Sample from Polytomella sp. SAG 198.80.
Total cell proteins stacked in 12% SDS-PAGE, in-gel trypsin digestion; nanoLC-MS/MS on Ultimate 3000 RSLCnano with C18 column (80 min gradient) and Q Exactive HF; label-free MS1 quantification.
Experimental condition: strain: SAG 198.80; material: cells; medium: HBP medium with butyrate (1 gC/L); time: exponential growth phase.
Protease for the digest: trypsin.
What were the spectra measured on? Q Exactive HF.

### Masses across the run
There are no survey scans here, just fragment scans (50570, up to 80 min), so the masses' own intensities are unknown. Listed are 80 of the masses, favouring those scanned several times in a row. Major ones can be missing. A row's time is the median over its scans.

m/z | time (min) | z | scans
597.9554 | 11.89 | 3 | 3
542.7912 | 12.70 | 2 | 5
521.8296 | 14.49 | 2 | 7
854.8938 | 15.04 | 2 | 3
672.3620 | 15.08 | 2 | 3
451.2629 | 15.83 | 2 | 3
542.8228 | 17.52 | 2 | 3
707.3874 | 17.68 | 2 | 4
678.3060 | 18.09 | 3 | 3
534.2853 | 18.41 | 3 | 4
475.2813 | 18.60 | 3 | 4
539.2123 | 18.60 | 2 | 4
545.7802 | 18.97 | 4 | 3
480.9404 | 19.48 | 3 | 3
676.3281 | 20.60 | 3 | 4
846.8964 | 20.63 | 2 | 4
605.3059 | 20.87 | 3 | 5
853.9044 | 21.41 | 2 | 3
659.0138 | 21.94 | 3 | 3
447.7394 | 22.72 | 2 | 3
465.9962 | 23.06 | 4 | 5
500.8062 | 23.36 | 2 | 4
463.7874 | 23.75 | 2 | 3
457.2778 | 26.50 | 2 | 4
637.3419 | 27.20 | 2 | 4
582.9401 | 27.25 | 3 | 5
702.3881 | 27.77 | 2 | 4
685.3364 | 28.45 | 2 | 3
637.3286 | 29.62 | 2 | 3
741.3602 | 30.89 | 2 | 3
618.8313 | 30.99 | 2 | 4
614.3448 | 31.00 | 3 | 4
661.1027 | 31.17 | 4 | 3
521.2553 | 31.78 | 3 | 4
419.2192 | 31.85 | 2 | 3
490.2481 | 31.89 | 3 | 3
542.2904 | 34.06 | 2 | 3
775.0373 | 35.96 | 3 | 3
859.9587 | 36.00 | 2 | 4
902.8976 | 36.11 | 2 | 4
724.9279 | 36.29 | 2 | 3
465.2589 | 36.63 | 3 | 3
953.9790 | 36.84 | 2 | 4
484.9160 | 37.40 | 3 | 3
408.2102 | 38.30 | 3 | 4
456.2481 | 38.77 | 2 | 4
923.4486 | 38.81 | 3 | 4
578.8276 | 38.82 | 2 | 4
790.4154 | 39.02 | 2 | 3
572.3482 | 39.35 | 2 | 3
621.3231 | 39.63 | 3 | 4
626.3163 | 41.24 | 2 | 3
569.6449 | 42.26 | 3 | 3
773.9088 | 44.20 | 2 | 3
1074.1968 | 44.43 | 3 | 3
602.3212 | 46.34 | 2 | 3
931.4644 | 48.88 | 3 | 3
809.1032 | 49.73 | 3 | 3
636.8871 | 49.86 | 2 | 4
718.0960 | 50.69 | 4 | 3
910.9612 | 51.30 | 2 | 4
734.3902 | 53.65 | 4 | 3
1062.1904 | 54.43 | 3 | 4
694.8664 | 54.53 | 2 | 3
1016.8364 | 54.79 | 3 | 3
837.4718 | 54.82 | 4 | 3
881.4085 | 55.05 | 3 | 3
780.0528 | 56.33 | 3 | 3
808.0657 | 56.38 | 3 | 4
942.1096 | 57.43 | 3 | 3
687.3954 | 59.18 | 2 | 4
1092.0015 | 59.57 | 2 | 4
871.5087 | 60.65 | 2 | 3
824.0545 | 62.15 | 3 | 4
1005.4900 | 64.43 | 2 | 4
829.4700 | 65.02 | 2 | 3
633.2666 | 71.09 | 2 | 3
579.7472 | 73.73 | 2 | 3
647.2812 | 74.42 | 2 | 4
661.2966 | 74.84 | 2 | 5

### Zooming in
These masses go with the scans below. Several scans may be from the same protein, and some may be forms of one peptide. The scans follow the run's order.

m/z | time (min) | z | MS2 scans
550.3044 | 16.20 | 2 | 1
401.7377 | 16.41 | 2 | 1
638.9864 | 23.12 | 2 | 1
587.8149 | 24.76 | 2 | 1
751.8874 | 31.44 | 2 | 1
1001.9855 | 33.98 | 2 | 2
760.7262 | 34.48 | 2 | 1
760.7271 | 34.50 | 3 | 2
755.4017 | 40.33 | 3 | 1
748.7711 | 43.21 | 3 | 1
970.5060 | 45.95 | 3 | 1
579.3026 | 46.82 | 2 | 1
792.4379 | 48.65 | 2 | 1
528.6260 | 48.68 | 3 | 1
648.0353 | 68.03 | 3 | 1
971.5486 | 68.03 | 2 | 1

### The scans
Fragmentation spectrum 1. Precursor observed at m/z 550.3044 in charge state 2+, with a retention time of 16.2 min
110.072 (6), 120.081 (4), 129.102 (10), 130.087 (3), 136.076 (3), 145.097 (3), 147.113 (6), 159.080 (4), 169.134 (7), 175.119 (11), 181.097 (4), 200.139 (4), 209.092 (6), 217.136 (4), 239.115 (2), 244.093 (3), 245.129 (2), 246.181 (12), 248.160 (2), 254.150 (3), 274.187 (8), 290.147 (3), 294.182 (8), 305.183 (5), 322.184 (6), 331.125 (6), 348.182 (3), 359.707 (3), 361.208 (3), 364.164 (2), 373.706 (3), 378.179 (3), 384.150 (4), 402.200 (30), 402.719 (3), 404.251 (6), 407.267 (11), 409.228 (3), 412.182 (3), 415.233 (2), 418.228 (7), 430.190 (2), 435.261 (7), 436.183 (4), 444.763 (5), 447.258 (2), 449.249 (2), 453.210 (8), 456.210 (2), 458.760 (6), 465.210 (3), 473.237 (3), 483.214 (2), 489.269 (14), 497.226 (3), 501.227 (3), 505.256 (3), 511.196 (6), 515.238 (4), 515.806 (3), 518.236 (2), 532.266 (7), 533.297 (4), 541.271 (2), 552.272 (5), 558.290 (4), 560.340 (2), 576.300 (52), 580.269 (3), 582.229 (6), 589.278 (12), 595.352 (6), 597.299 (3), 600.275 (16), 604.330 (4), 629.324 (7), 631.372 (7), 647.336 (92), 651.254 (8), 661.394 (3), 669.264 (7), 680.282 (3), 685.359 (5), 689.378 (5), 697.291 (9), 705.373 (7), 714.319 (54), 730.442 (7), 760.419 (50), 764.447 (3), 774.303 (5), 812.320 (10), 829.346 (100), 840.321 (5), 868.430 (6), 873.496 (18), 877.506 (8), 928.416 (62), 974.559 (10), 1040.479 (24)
Rank 1: EPIIASAGDVK
Conf.: 99%
Ion assignments: 129.102: y1-H2O; 130.087: y1-NH3; 147.113: y1; 209.092: b2-H2O; 244.093: internal AGD; 246.181: y2; 331.125: internal SAGD; 361.208: y3; 418.228: y4; 435.261: b4-H2O; 489.269: y5; 558.290: y6-H2O; 576.300: y6; 629.324: y7-H2O; 647.336: y7; 760.419: y8; 873.496: y9

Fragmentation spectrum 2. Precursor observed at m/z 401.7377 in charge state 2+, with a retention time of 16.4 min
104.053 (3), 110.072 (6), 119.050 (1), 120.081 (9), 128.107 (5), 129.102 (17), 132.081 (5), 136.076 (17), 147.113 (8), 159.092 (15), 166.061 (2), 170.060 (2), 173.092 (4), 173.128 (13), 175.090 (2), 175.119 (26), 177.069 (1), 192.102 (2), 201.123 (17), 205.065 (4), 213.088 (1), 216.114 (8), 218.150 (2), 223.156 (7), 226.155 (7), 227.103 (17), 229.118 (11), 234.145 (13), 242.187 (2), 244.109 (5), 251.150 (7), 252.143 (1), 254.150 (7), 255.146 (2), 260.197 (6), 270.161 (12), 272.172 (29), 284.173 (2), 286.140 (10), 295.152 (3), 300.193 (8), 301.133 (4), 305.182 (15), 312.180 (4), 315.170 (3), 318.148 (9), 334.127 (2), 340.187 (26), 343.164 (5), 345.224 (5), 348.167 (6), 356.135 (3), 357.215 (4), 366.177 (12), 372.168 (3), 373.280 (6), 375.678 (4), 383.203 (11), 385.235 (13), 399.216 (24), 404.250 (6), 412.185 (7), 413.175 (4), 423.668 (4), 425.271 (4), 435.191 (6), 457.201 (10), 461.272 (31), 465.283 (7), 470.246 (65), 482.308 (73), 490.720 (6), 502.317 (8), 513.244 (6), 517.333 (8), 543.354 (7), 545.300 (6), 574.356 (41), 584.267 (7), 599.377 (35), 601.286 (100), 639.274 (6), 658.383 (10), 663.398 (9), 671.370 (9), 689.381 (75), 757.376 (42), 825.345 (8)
Rank 1: LDLGVASK
Conf.: 99%
Ion assignments: 129.102: y1-H2O; 147.113: y1; 201.123: a2; 229.118: b2; 234.145: y2; 286.140: internal DLG; 305.182: y3; 404.250: y4; 461.272: y5; 574.356: y6; 671.370: y7-H2O; 689.381: y7

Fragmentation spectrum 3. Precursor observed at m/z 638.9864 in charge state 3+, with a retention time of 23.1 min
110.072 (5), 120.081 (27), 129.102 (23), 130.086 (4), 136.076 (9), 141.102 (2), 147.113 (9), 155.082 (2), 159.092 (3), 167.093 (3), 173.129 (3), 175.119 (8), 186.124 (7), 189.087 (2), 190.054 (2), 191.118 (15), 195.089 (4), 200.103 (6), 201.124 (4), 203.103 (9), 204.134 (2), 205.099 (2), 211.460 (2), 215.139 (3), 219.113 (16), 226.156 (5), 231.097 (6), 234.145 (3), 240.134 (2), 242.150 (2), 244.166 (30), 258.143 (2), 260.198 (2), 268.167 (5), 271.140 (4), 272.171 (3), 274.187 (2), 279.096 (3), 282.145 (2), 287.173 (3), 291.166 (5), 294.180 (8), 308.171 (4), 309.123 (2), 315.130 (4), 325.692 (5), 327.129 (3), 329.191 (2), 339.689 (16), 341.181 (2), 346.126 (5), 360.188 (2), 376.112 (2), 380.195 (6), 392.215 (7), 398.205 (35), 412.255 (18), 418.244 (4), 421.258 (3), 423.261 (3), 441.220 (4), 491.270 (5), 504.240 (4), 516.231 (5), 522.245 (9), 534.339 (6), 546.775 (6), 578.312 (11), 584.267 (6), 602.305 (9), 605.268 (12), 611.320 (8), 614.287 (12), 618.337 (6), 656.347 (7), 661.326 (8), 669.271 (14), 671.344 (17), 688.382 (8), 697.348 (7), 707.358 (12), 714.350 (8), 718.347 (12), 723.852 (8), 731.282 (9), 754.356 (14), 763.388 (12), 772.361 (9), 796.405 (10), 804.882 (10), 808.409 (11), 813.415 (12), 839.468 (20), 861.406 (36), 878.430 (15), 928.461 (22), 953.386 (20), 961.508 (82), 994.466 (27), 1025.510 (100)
Rank 1: FAAQADTGKPYFNM(+15.99)IPK
Conf.: 99%
Ion assignments: 120.081: immonium F; 129.102: y1-H2O; 130.086: y1-NH3; 136.076: immonium Y; 147.113: y1; 191.118: a2; 219.113: b2; 226.156: y2-H2O; 244.166: y2; 271.140: internal AAQ; 287.173: internal TGK; 315.130: internal QAD; 618.337: y5; 656.347: y11^2; 669.271: internal PYFNM(+15.99); 804.882: y14-NH3^2; 813.415: y14^2; 928.461: y7; 961.508: y8-CH4SO; 1025.510: y8

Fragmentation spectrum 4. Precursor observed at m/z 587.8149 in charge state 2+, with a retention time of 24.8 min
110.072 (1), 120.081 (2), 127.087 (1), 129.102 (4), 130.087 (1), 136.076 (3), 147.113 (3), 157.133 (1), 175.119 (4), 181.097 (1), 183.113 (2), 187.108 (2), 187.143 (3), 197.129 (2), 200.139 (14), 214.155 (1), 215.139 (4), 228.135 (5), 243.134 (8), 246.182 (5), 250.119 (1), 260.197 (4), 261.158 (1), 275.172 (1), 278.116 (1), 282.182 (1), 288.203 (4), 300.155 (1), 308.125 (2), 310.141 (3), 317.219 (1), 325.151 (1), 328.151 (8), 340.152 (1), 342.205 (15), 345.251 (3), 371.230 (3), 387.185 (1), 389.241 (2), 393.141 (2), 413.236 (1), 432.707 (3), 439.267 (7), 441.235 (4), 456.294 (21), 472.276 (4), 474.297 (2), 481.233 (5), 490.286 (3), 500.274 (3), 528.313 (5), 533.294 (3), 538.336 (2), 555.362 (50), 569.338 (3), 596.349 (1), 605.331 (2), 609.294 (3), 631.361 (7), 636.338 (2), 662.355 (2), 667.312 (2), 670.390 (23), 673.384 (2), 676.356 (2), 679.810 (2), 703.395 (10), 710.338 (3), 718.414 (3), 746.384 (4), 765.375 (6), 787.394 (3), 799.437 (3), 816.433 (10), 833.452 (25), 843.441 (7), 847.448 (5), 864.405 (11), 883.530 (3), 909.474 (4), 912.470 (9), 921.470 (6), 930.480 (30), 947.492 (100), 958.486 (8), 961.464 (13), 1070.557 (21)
Rank 1: NINYDVPLAR
Conf.: 99%
Ion assignments: 136.076: immonium Y; 175.119: y1; 197.129: internal VP; 200.139: a2; 228.135: b2; 250.119: internal NY-CO; 278.116: internal NY; 282.182: internal PLA; 325.151: b3-NH3; 393.141: internal NYD; 439.267: y4-NH3; 456.294: y4; 538.336: y5-NH3; 555.362: y5; 670.390: y6; 816.433: y7-NH3; 833.452: y7; 947.492: y8

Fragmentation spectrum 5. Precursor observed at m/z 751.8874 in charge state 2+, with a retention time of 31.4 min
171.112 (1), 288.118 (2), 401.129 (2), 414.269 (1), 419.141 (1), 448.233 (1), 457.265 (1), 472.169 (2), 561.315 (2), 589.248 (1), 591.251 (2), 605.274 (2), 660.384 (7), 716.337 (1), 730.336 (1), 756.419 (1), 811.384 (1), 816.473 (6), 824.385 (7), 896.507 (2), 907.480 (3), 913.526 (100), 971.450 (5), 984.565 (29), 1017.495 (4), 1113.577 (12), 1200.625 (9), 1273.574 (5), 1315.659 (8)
Rank 1: VSDSEAPGVVLC(+57.02)LR with an M+1 precursor
Conf.: 99%
Ion assignments: 288.118: internal SEA; 419.141: internal SDSE; 448.233: y3; 457.265: y8^2; 561.315: y4; 589.248: b6; 660.384: y5; 816.473: y7; 824.385: b9-H2O; 896.507: y8-NH3; 913.526: y8; 984.565: y9; 1200.625: y11; 1315.659: y12

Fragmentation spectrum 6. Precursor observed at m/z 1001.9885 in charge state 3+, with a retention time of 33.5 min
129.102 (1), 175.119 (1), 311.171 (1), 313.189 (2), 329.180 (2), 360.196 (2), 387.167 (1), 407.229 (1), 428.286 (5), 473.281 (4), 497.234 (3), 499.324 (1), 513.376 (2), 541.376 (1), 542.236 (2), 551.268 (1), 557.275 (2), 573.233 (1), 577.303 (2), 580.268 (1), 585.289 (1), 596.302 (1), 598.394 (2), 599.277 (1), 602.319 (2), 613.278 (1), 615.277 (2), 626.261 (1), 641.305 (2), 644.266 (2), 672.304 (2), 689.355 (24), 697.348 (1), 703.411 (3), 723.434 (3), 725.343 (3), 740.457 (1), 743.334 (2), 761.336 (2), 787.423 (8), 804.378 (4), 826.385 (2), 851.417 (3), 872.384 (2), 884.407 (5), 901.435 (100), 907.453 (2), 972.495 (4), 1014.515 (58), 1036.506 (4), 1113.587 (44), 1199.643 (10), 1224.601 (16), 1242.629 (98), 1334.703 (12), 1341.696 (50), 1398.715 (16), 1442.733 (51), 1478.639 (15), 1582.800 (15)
Rank 1: unidentified
A peptide near this m/z would explain some peaks: ADGLGM(+15.99)TVEVLPDSEIANR (2+), giving 175.119: y1; 360.196: y3; 473.281: y4; 689.355: y6; 901.435: y8; 1014.515: y9; 1113.587: y10; 1242.629: y11; 1341.696: y12

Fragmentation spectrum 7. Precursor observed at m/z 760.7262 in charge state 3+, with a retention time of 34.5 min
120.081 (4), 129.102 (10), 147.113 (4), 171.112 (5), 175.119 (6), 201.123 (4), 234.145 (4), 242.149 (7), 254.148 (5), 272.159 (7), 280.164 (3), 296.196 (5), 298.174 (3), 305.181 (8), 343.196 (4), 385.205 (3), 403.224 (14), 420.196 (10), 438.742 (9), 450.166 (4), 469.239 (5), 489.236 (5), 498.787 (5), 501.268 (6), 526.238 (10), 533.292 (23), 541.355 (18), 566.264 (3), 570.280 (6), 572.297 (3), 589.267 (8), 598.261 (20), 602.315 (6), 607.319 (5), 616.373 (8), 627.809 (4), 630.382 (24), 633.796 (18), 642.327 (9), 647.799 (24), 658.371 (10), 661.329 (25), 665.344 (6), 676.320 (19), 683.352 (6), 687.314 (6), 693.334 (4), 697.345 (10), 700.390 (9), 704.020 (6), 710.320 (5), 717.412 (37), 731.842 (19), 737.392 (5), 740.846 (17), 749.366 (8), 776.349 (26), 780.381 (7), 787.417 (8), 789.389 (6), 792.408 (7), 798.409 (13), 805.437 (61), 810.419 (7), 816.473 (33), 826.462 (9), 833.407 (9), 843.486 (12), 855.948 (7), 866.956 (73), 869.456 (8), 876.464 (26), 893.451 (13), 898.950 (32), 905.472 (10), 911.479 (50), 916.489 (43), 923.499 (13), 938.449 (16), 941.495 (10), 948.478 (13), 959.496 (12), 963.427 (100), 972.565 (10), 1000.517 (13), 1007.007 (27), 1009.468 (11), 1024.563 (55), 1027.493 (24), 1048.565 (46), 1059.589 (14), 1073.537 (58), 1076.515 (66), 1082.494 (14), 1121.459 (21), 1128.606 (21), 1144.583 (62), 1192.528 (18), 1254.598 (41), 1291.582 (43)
Rank 1: GIPPVMGGHLM(+15.99)DSGVVSPISVSK
Conf.: 85%
Next best: anything else - 15%
Ion assignments: 129.102: y1-H2O; 147.113: y1; 171.112: b2; 234.145: y2; 403.224: y4-NH3; 630.382: y6; 661.329: y13^2; 700.390: y7-NH3; 704.020: y21^3; 717.412: y7; 816.473: y8; 941.495: b10-H2O; 959.496: b10; 972.565: y10; 1007.007: y20^2; 1059.589: y11

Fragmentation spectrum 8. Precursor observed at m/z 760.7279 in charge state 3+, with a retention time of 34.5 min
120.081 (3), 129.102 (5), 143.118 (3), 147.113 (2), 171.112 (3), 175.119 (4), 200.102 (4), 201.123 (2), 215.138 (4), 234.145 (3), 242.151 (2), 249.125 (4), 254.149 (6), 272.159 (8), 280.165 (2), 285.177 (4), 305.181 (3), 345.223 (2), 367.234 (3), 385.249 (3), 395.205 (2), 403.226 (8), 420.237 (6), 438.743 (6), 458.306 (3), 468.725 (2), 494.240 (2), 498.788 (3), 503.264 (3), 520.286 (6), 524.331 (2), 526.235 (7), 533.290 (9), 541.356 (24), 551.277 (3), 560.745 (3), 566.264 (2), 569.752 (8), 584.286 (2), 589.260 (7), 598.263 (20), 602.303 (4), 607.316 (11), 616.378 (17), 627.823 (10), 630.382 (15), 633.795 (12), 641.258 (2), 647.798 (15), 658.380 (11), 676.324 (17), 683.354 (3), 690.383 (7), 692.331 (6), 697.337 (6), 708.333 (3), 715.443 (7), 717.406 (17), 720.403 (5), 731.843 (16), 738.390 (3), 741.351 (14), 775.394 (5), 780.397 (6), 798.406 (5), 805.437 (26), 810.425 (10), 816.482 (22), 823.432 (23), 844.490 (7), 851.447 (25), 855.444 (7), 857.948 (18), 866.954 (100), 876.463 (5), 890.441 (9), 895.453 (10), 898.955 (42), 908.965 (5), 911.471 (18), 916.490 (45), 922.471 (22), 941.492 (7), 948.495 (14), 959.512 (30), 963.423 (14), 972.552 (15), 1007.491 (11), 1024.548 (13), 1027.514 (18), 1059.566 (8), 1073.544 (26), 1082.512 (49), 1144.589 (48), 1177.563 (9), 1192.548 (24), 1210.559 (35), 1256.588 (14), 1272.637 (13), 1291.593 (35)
The same precursor as scan 7 and at about the same time. The peaks in common include that scan's b2, b10, y1, y2, y6, y7 and y8.
Rank 1: GIPPVMGGHLM(+15.99)DSGVVSPISVSK
Conf.: 85%
Next best: anything else - 15%
Ion assignments: 129.102: y1-H2O; 143.118: a2; 147.113: y1; 171.112: b2; 234.145: y2; 403.226: y4-NH3; 420.237: y4; 630.382: y6; 717.406: y7; 816.482: y8; 908.965: y18^2; 941.492: b10-H2O; 959.512: b10

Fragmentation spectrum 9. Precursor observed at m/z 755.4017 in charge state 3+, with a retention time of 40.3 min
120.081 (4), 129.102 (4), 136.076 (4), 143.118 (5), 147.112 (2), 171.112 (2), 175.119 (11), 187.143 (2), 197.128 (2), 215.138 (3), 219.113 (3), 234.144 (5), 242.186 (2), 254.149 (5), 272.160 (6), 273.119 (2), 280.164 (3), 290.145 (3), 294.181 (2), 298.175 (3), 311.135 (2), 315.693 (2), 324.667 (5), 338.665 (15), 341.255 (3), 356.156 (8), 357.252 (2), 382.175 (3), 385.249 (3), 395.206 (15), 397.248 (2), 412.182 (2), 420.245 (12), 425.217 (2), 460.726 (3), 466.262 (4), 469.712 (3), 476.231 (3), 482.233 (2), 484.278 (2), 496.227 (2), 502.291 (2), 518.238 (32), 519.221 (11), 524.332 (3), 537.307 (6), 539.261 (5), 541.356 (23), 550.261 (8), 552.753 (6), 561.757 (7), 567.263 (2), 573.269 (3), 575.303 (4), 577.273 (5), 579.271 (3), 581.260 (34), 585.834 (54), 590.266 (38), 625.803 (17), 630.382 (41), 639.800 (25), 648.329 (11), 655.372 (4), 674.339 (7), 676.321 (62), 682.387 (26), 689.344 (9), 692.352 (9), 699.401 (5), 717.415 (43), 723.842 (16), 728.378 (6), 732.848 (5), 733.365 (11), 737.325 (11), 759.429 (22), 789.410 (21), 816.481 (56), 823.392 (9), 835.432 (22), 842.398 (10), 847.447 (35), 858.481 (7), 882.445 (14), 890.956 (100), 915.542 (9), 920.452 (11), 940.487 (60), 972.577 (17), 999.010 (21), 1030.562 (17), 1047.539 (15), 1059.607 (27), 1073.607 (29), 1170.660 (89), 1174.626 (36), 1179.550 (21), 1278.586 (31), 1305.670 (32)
Compared with scan 7, the neutral mass is about 15.97 Da lighter. Shared peaks include that scan's b2, y1, y2, y6, y7, y8, y10 and y11. Moved by the same mass, divided by the ion's charge: scan 7's y20^2 to 999.010.
Rank 1: GIPPVMGGHLMDSGVVSPISVSK
Conf.: 99%
Ion assignments: 129.102: y1-H2O; 143.118: a2; 147.112: y1; 171.112: b2; 234.144: y2; 280.164: internal SPI-H2O; 294.181: internal PPV; 298.175: internal SPI; 315.693: y6^2; 420.245: y4; 484.278: internal PISVS; 539.261: internal PPVMGG; 579.271: internal PVMGGH; 630.382: y6; 699.401: y7-H2O; 717.415: y7; 816.481: y8; 835.432: y17^2; 915.542: y9; 972.577: y10; 999.010: y20^2; 1047.539: y21^2; 1059.607: y11; 1174.626: y12; 1305.670: y13

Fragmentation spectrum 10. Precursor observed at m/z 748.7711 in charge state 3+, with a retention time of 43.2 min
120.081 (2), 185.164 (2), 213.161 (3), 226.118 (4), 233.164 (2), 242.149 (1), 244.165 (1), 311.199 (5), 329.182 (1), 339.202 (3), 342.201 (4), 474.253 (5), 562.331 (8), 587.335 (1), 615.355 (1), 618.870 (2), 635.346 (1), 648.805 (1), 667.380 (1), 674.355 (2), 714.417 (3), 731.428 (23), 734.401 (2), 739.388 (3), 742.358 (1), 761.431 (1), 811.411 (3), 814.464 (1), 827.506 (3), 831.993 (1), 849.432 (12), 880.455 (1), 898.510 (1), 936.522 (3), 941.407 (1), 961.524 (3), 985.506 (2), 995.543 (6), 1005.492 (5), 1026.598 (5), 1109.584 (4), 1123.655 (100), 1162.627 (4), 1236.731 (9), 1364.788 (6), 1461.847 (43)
Rank 1: VLEIQSLPGALPAQLVRPSAGK
Conf.: 90%
Ion assignments: 185.164: a2; 213.161: b2; 226.118: internal PGA; 242.149: internal IQ; 329.182: internal IQS; 339.202: internal LPGA; 342.201: b3; 562.331: y11^2; 615.355: y6; 618.870: y12^2; 714.417: y7; 731.428: y15^2; 827.506: y8; 1026.598: y10; 1123.655: y11; 1236.731: y12; 1364.788: y14; 1461.847: y15

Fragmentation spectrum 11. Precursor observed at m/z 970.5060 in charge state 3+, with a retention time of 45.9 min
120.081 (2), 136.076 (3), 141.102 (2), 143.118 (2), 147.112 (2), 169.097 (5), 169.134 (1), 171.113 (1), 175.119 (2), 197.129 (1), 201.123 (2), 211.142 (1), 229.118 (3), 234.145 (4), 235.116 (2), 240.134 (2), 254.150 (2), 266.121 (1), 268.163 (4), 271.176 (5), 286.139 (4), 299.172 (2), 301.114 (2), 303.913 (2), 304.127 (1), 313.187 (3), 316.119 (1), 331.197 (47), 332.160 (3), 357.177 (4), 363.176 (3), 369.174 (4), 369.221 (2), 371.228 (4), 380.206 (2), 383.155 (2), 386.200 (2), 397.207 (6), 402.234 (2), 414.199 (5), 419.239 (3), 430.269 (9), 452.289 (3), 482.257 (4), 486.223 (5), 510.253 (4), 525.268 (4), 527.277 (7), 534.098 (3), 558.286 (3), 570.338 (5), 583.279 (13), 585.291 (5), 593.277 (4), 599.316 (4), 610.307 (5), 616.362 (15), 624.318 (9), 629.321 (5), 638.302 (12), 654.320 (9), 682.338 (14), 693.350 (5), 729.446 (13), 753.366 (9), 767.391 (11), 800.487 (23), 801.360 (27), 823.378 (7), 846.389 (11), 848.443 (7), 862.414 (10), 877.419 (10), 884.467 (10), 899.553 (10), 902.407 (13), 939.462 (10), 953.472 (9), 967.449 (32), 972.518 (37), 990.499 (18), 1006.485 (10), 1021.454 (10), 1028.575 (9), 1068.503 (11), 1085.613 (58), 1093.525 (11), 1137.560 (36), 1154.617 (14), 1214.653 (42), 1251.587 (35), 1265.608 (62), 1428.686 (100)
Rank 1: GAGIDITPHQFQYPAVEGEVALSVVPSK
Conf.: 99%
Ion assignments: 120.081: immonium F; 136.076: immonium Y; 141.102: internal PA-CO; 143.118: internal GI-CO; 147.112: y1; 169.097: internal PA; 169.134: internal VP-CO; 171.113: internal GI; 197.129: internal VP; 201.123: internal LS; 229.118: internal ID; 234.145: y2; 235.116: internal PH; 268.163: internal PAV; 271.176: a4; 286.139: internal GID; 299.172: b4; 313.187: y3-H2O; 331.197: y3; 332.160: internal YPA; 357.177: internal AGID; 363.176: internal PHQ; 371.228: internal VALS; 386.200: a5; 397.207: internal PAVE; 414.199: b5; 430.269: y4; 527.277: b6; 599.316: y12-NH3^2; 616.362: y6; 624.318: b12-H2O^2; 638.302: internal PHQFQ; 729.446: y7; 800.487: y8; 801.360: internal PHQFQY; 848.443: b16^2; 899.553: y9; 990.499: b10; 1085.613: y11; 1137.560: b11; 1214.653: y12; 1265.608: b12; 1428.686: b13

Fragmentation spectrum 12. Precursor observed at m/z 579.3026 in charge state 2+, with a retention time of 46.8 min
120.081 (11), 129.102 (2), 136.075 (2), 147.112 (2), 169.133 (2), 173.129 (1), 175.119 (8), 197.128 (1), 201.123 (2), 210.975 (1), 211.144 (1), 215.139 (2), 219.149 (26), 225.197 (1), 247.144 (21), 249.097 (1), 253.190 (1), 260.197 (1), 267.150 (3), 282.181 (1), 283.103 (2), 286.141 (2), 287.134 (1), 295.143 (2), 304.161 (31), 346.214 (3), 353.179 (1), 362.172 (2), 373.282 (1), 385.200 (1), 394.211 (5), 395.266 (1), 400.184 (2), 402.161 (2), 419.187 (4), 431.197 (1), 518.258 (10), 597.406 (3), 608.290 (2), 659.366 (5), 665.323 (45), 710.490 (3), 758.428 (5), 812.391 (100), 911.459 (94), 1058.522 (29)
Rank 1: VFVFFVDER
Conf.: 99%
Ion assignments: 120.081: immonium F; 175.119: y1; 219.149: a2; 247.144: b2; 267.150: internal FF-CO; 287.134: y2-NH3; 295.143: internal FF; 304.161: y2; 346.214: b3; 362.172: internal FVD; 394.211: internal FVF; 402.161: y3-NH3; 419.187: y3; 518.258: y4; 665.323: y5; 812.391: y6; 911.459: y7; 1058.522: y8

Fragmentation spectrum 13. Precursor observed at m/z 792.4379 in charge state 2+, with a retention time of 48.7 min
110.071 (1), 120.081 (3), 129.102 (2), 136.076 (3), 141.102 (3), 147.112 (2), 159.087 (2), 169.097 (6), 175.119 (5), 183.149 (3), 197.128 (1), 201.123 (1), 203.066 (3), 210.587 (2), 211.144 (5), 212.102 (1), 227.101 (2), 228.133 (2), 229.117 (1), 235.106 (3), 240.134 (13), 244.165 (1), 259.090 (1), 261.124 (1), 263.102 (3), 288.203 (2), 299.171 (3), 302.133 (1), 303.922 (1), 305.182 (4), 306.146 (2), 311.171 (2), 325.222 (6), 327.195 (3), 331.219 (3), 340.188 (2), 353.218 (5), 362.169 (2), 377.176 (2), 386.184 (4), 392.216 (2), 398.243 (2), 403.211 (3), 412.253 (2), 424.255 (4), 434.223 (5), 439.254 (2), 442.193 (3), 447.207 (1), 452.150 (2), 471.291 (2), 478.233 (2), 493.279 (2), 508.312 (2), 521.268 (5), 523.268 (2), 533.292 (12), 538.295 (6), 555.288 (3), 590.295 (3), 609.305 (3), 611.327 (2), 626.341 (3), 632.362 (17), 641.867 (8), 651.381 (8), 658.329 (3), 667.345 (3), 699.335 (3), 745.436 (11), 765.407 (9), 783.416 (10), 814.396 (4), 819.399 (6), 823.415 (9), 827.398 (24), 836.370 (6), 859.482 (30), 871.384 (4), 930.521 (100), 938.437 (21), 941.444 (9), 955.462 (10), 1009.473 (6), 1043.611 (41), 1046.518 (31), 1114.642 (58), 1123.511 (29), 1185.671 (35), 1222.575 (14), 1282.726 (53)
Rank 1: SDVPAAIANIVVESAK
Conf.: 99%
Ion assignments: 129.102: y1-H2O; 141.102: internal PA-CO; 147.112: y1; 169.097: internal PA; 197.128: internal VP; 201.123: y2-NH3; 203.066: b2; 228.133: internal NI; 229.117: internal VE; 240.134: internal PAA; 299.171: internal IAN; 302.133: b3; 305.182: y3; 353.218: internal PAAI; 412.253: internal IANI; 424.255: internal PAAIA; 434.223: y4; 533.292: y5; 538.295: internal PAAIAN; 632.362: y6; 641.867: y13^2; 745.436: y7; 783.416: prec-H2O^2; 859.482: y8; 930.521: y9; 1043.611: y10; 1114.642: y11; 1185.671: y12; 1282.726: y13

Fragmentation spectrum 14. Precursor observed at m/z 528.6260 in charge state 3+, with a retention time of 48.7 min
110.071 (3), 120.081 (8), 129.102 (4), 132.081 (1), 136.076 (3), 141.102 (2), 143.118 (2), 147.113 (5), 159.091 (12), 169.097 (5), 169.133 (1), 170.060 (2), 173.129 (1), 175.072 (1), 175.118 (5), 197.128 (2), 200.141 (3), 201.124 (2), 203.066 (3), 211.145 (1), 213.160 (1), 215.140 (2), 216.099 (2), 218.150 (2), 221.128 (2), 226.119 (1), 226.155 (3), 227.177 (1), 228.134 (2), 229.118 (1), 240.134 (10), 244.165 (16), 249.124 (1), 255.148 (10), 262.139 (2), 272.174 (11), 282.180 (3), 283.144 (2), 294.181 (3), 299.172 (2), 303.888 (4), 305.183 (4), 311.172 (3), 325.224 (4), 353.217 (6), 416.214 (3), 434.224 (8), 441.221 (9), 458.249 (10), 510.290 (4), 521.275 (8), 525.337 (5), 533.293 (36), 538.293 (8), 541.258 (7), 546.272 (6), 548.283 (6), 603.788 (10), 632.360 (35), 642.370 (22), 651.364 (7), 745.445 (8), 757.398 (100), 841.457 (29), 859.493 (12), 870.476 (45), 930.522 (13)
The same neutral mass as scan 13, in a different charge state and at about the same time. Shared peaks include scan 13's y1, y3, y4, y5, y6, y7, y8 and y9.
Rank 1: SDVPAAIANIVVESAK
Conf.: 99%
Ion assignments: 129.102: y1-H2O; 147.113: y1; 175.072: a2; 200.141: y2-H2O; 201.124: y2-NH3; 203.066: b2; 218.150: y2; 240.134: internal PAA; 299.172: internal IAN; 305.183: y3; 353.217: internal PAAI; 416.214: y4-H2O; 434.224: y4; 533.293: y5; 541.258: b6; 632.360: y6; 745.445: y7; 859.493: y8; 930.522: y9

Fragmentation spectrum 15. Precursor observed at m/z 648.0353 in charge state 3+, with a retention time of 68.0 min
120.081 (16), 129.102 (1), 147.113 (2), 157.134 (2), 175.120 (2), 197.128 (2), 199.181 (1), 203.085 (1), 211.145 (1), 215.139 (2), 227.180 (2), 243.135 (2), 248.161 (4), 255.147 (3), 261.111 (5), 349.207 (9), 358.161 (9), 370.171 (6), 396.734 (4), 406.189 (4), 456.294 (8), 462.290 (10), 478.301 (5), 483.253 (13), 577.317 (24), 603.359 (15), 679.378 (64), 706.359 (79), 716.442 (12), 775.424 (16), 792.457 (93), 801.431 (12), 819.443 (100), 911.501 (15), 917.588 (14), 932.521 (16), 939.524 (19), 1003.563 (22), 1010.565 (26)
Rank 1: VPIPASNIFAILEDLTTK
Conf.: 99%
Ion assignments: 120.081: immonium F; 129.102: y1-H2O; 147.113: y1; 197.128: b2; 211.145: internal PI; 215.139: internal LT; 243.135: internal LE; 248.161: y2; 349.207: y3; 358.161: internal LED; 370.171: internal PASN; 462.290: y4; 478.301: b5; 483.253: internal PASNI; 577.317: y5; 679.378: b7; 706.359: y6; 792.457: b8; 801.431: y7-H2O; 819.443: y7; 932.521: y8; 939.524: b9; 1003.563: y9; 1010.565: b10

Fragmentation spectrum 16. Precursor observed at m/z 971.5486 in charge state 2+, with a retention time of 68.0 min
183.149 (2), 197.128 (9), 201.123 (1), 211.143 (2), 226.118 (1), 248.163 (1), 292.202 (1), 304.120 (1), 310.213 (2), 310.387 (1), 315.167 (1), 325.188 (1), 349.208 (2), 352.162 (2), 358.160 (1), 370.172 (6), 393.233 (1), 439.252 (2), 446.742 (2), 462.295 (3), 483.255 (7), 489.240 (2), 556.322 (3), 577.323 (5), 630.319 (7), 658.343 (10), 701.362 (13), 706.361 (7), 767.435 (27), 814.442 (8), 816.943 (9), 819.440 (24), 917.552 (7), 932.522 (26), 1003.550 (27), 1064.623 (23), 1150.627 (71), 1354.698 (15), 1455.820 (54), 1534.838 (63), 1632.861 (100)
The same neutral mass as scan 15, at another charge and at about the same time. Shared peaks include that scan's y2, y3, y4, y5, y6, y7, y8 and y9.
Rank 1: VPIPASNIFAILEDLTTK
Conf.: 99%
Ion assignments: 183.149: internal PI-CO; 197.128: b2; 211.143: internal PI; 248.163: y2; 292.202: b3-H2O; 310.213: b3; 315.167: internal SNI; 349.208: y3; 358.160: internal LED; 370.172: internal PASN; 462.295: y4; 483.255: internal PASNI; 577.323: y5; 706.361: y6; 816.943: y15^2; 819.440: y7; 932.522: y8; 1003.550: y9; 1150.627: y10; 1632.861: y15

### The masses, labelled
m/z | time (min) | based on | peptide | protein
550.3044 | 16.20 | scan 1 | EPIIASAGDVK | Golgi apparatus protein 1 (A0A7S0YM23)
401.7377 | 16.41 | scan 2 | LDLGVASK | Golgi apparatus protein 1 (A0A7S0YM23)
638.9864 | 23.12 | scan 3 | FAAQADTGKPYFNM(+15.99)IPK | 6-phosphogluconolactonase (A0A7S0UUJ4)
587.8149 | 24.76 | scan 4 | NINYDVPLAR | Golgi apparatus protein 1 (A0A7S0YM23)
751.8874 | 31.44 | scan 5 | VSDSEAPGVVLC(+57.02)LR with an M+1 precursor | Golgi apparatus protein 1 (A0A7S0YM23)
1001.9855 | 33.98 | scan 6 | unlabelled | -
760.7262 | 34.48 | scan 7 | GIPPVMGGHLM(+15.99)DSGVVSPISVSK | 6-phosphogluconolactonase (A0A7S0UUJ4)
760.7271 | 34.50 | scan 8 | GIPPVMGGHLM(+15.99)DSGVVSPISVSK | 6-phosphogluconolactonase (A0A7S0UUJ4)
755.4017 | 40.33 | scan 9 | GIPPVMGGHLMDSGVVSPISVSK | 6-phosphogluconolactonase (A0A7S0UUJ4)
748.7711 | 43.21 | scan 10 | VLEIQSLPGALPAQLVRPSAGK | 6-phosphogluconolactonase (A0A7S0UUJ4)
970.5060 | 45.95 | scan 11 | GAGIDITPHQFQYPAVEGEVALSVVPSK | 6-phosphogluconolactonase (A0A7S0UUJ4)
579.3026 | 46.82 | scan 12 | VFVFFVDER | 6-phosphogluconolactonase (A0A7S0UUJ4)
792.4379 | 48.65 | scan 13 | SDVPAAIANIVVESAK | 6-phosphogluconolactonase (A0A7S0UUJ4)
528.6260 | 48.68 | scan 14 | SDVPAAIANIVVESAK | 6-phosphogluconolactonase (A0A7S0UUJ4)
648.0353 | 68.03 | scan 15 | VPIPASNIFAILEDLTTK | 6-phosphogluconolactonase (A0A7S0UUJ4)
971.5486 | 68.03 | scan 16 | VPIPASNIFAILEDLTTK | 6-phosphogluconolactonase (A0A7S0UUJ4)

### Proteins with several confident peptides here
- Scans 1, 2, 4 and 5: 4 peptides of Golgi apparatus protein 1 (PPAR00522_LOCUS16388, A0A7S0YM23, Polytomella parva). These scans cover residues 26-36, 107-116, 129-142 and 653-660 of its 908 residues.
- Scans 3, 7, 8, 9, 10, 11, 12, 13, 14, 15 and 16: 7 peptides of 6-phosphogluconolactonase (PPAR00522_LOCUS5963, A0A7S0UUJ4, Polytomella parva). These scans cover residues 36-52, 59-125, 161-169, 191-208 and 310-331 of its 359 residues.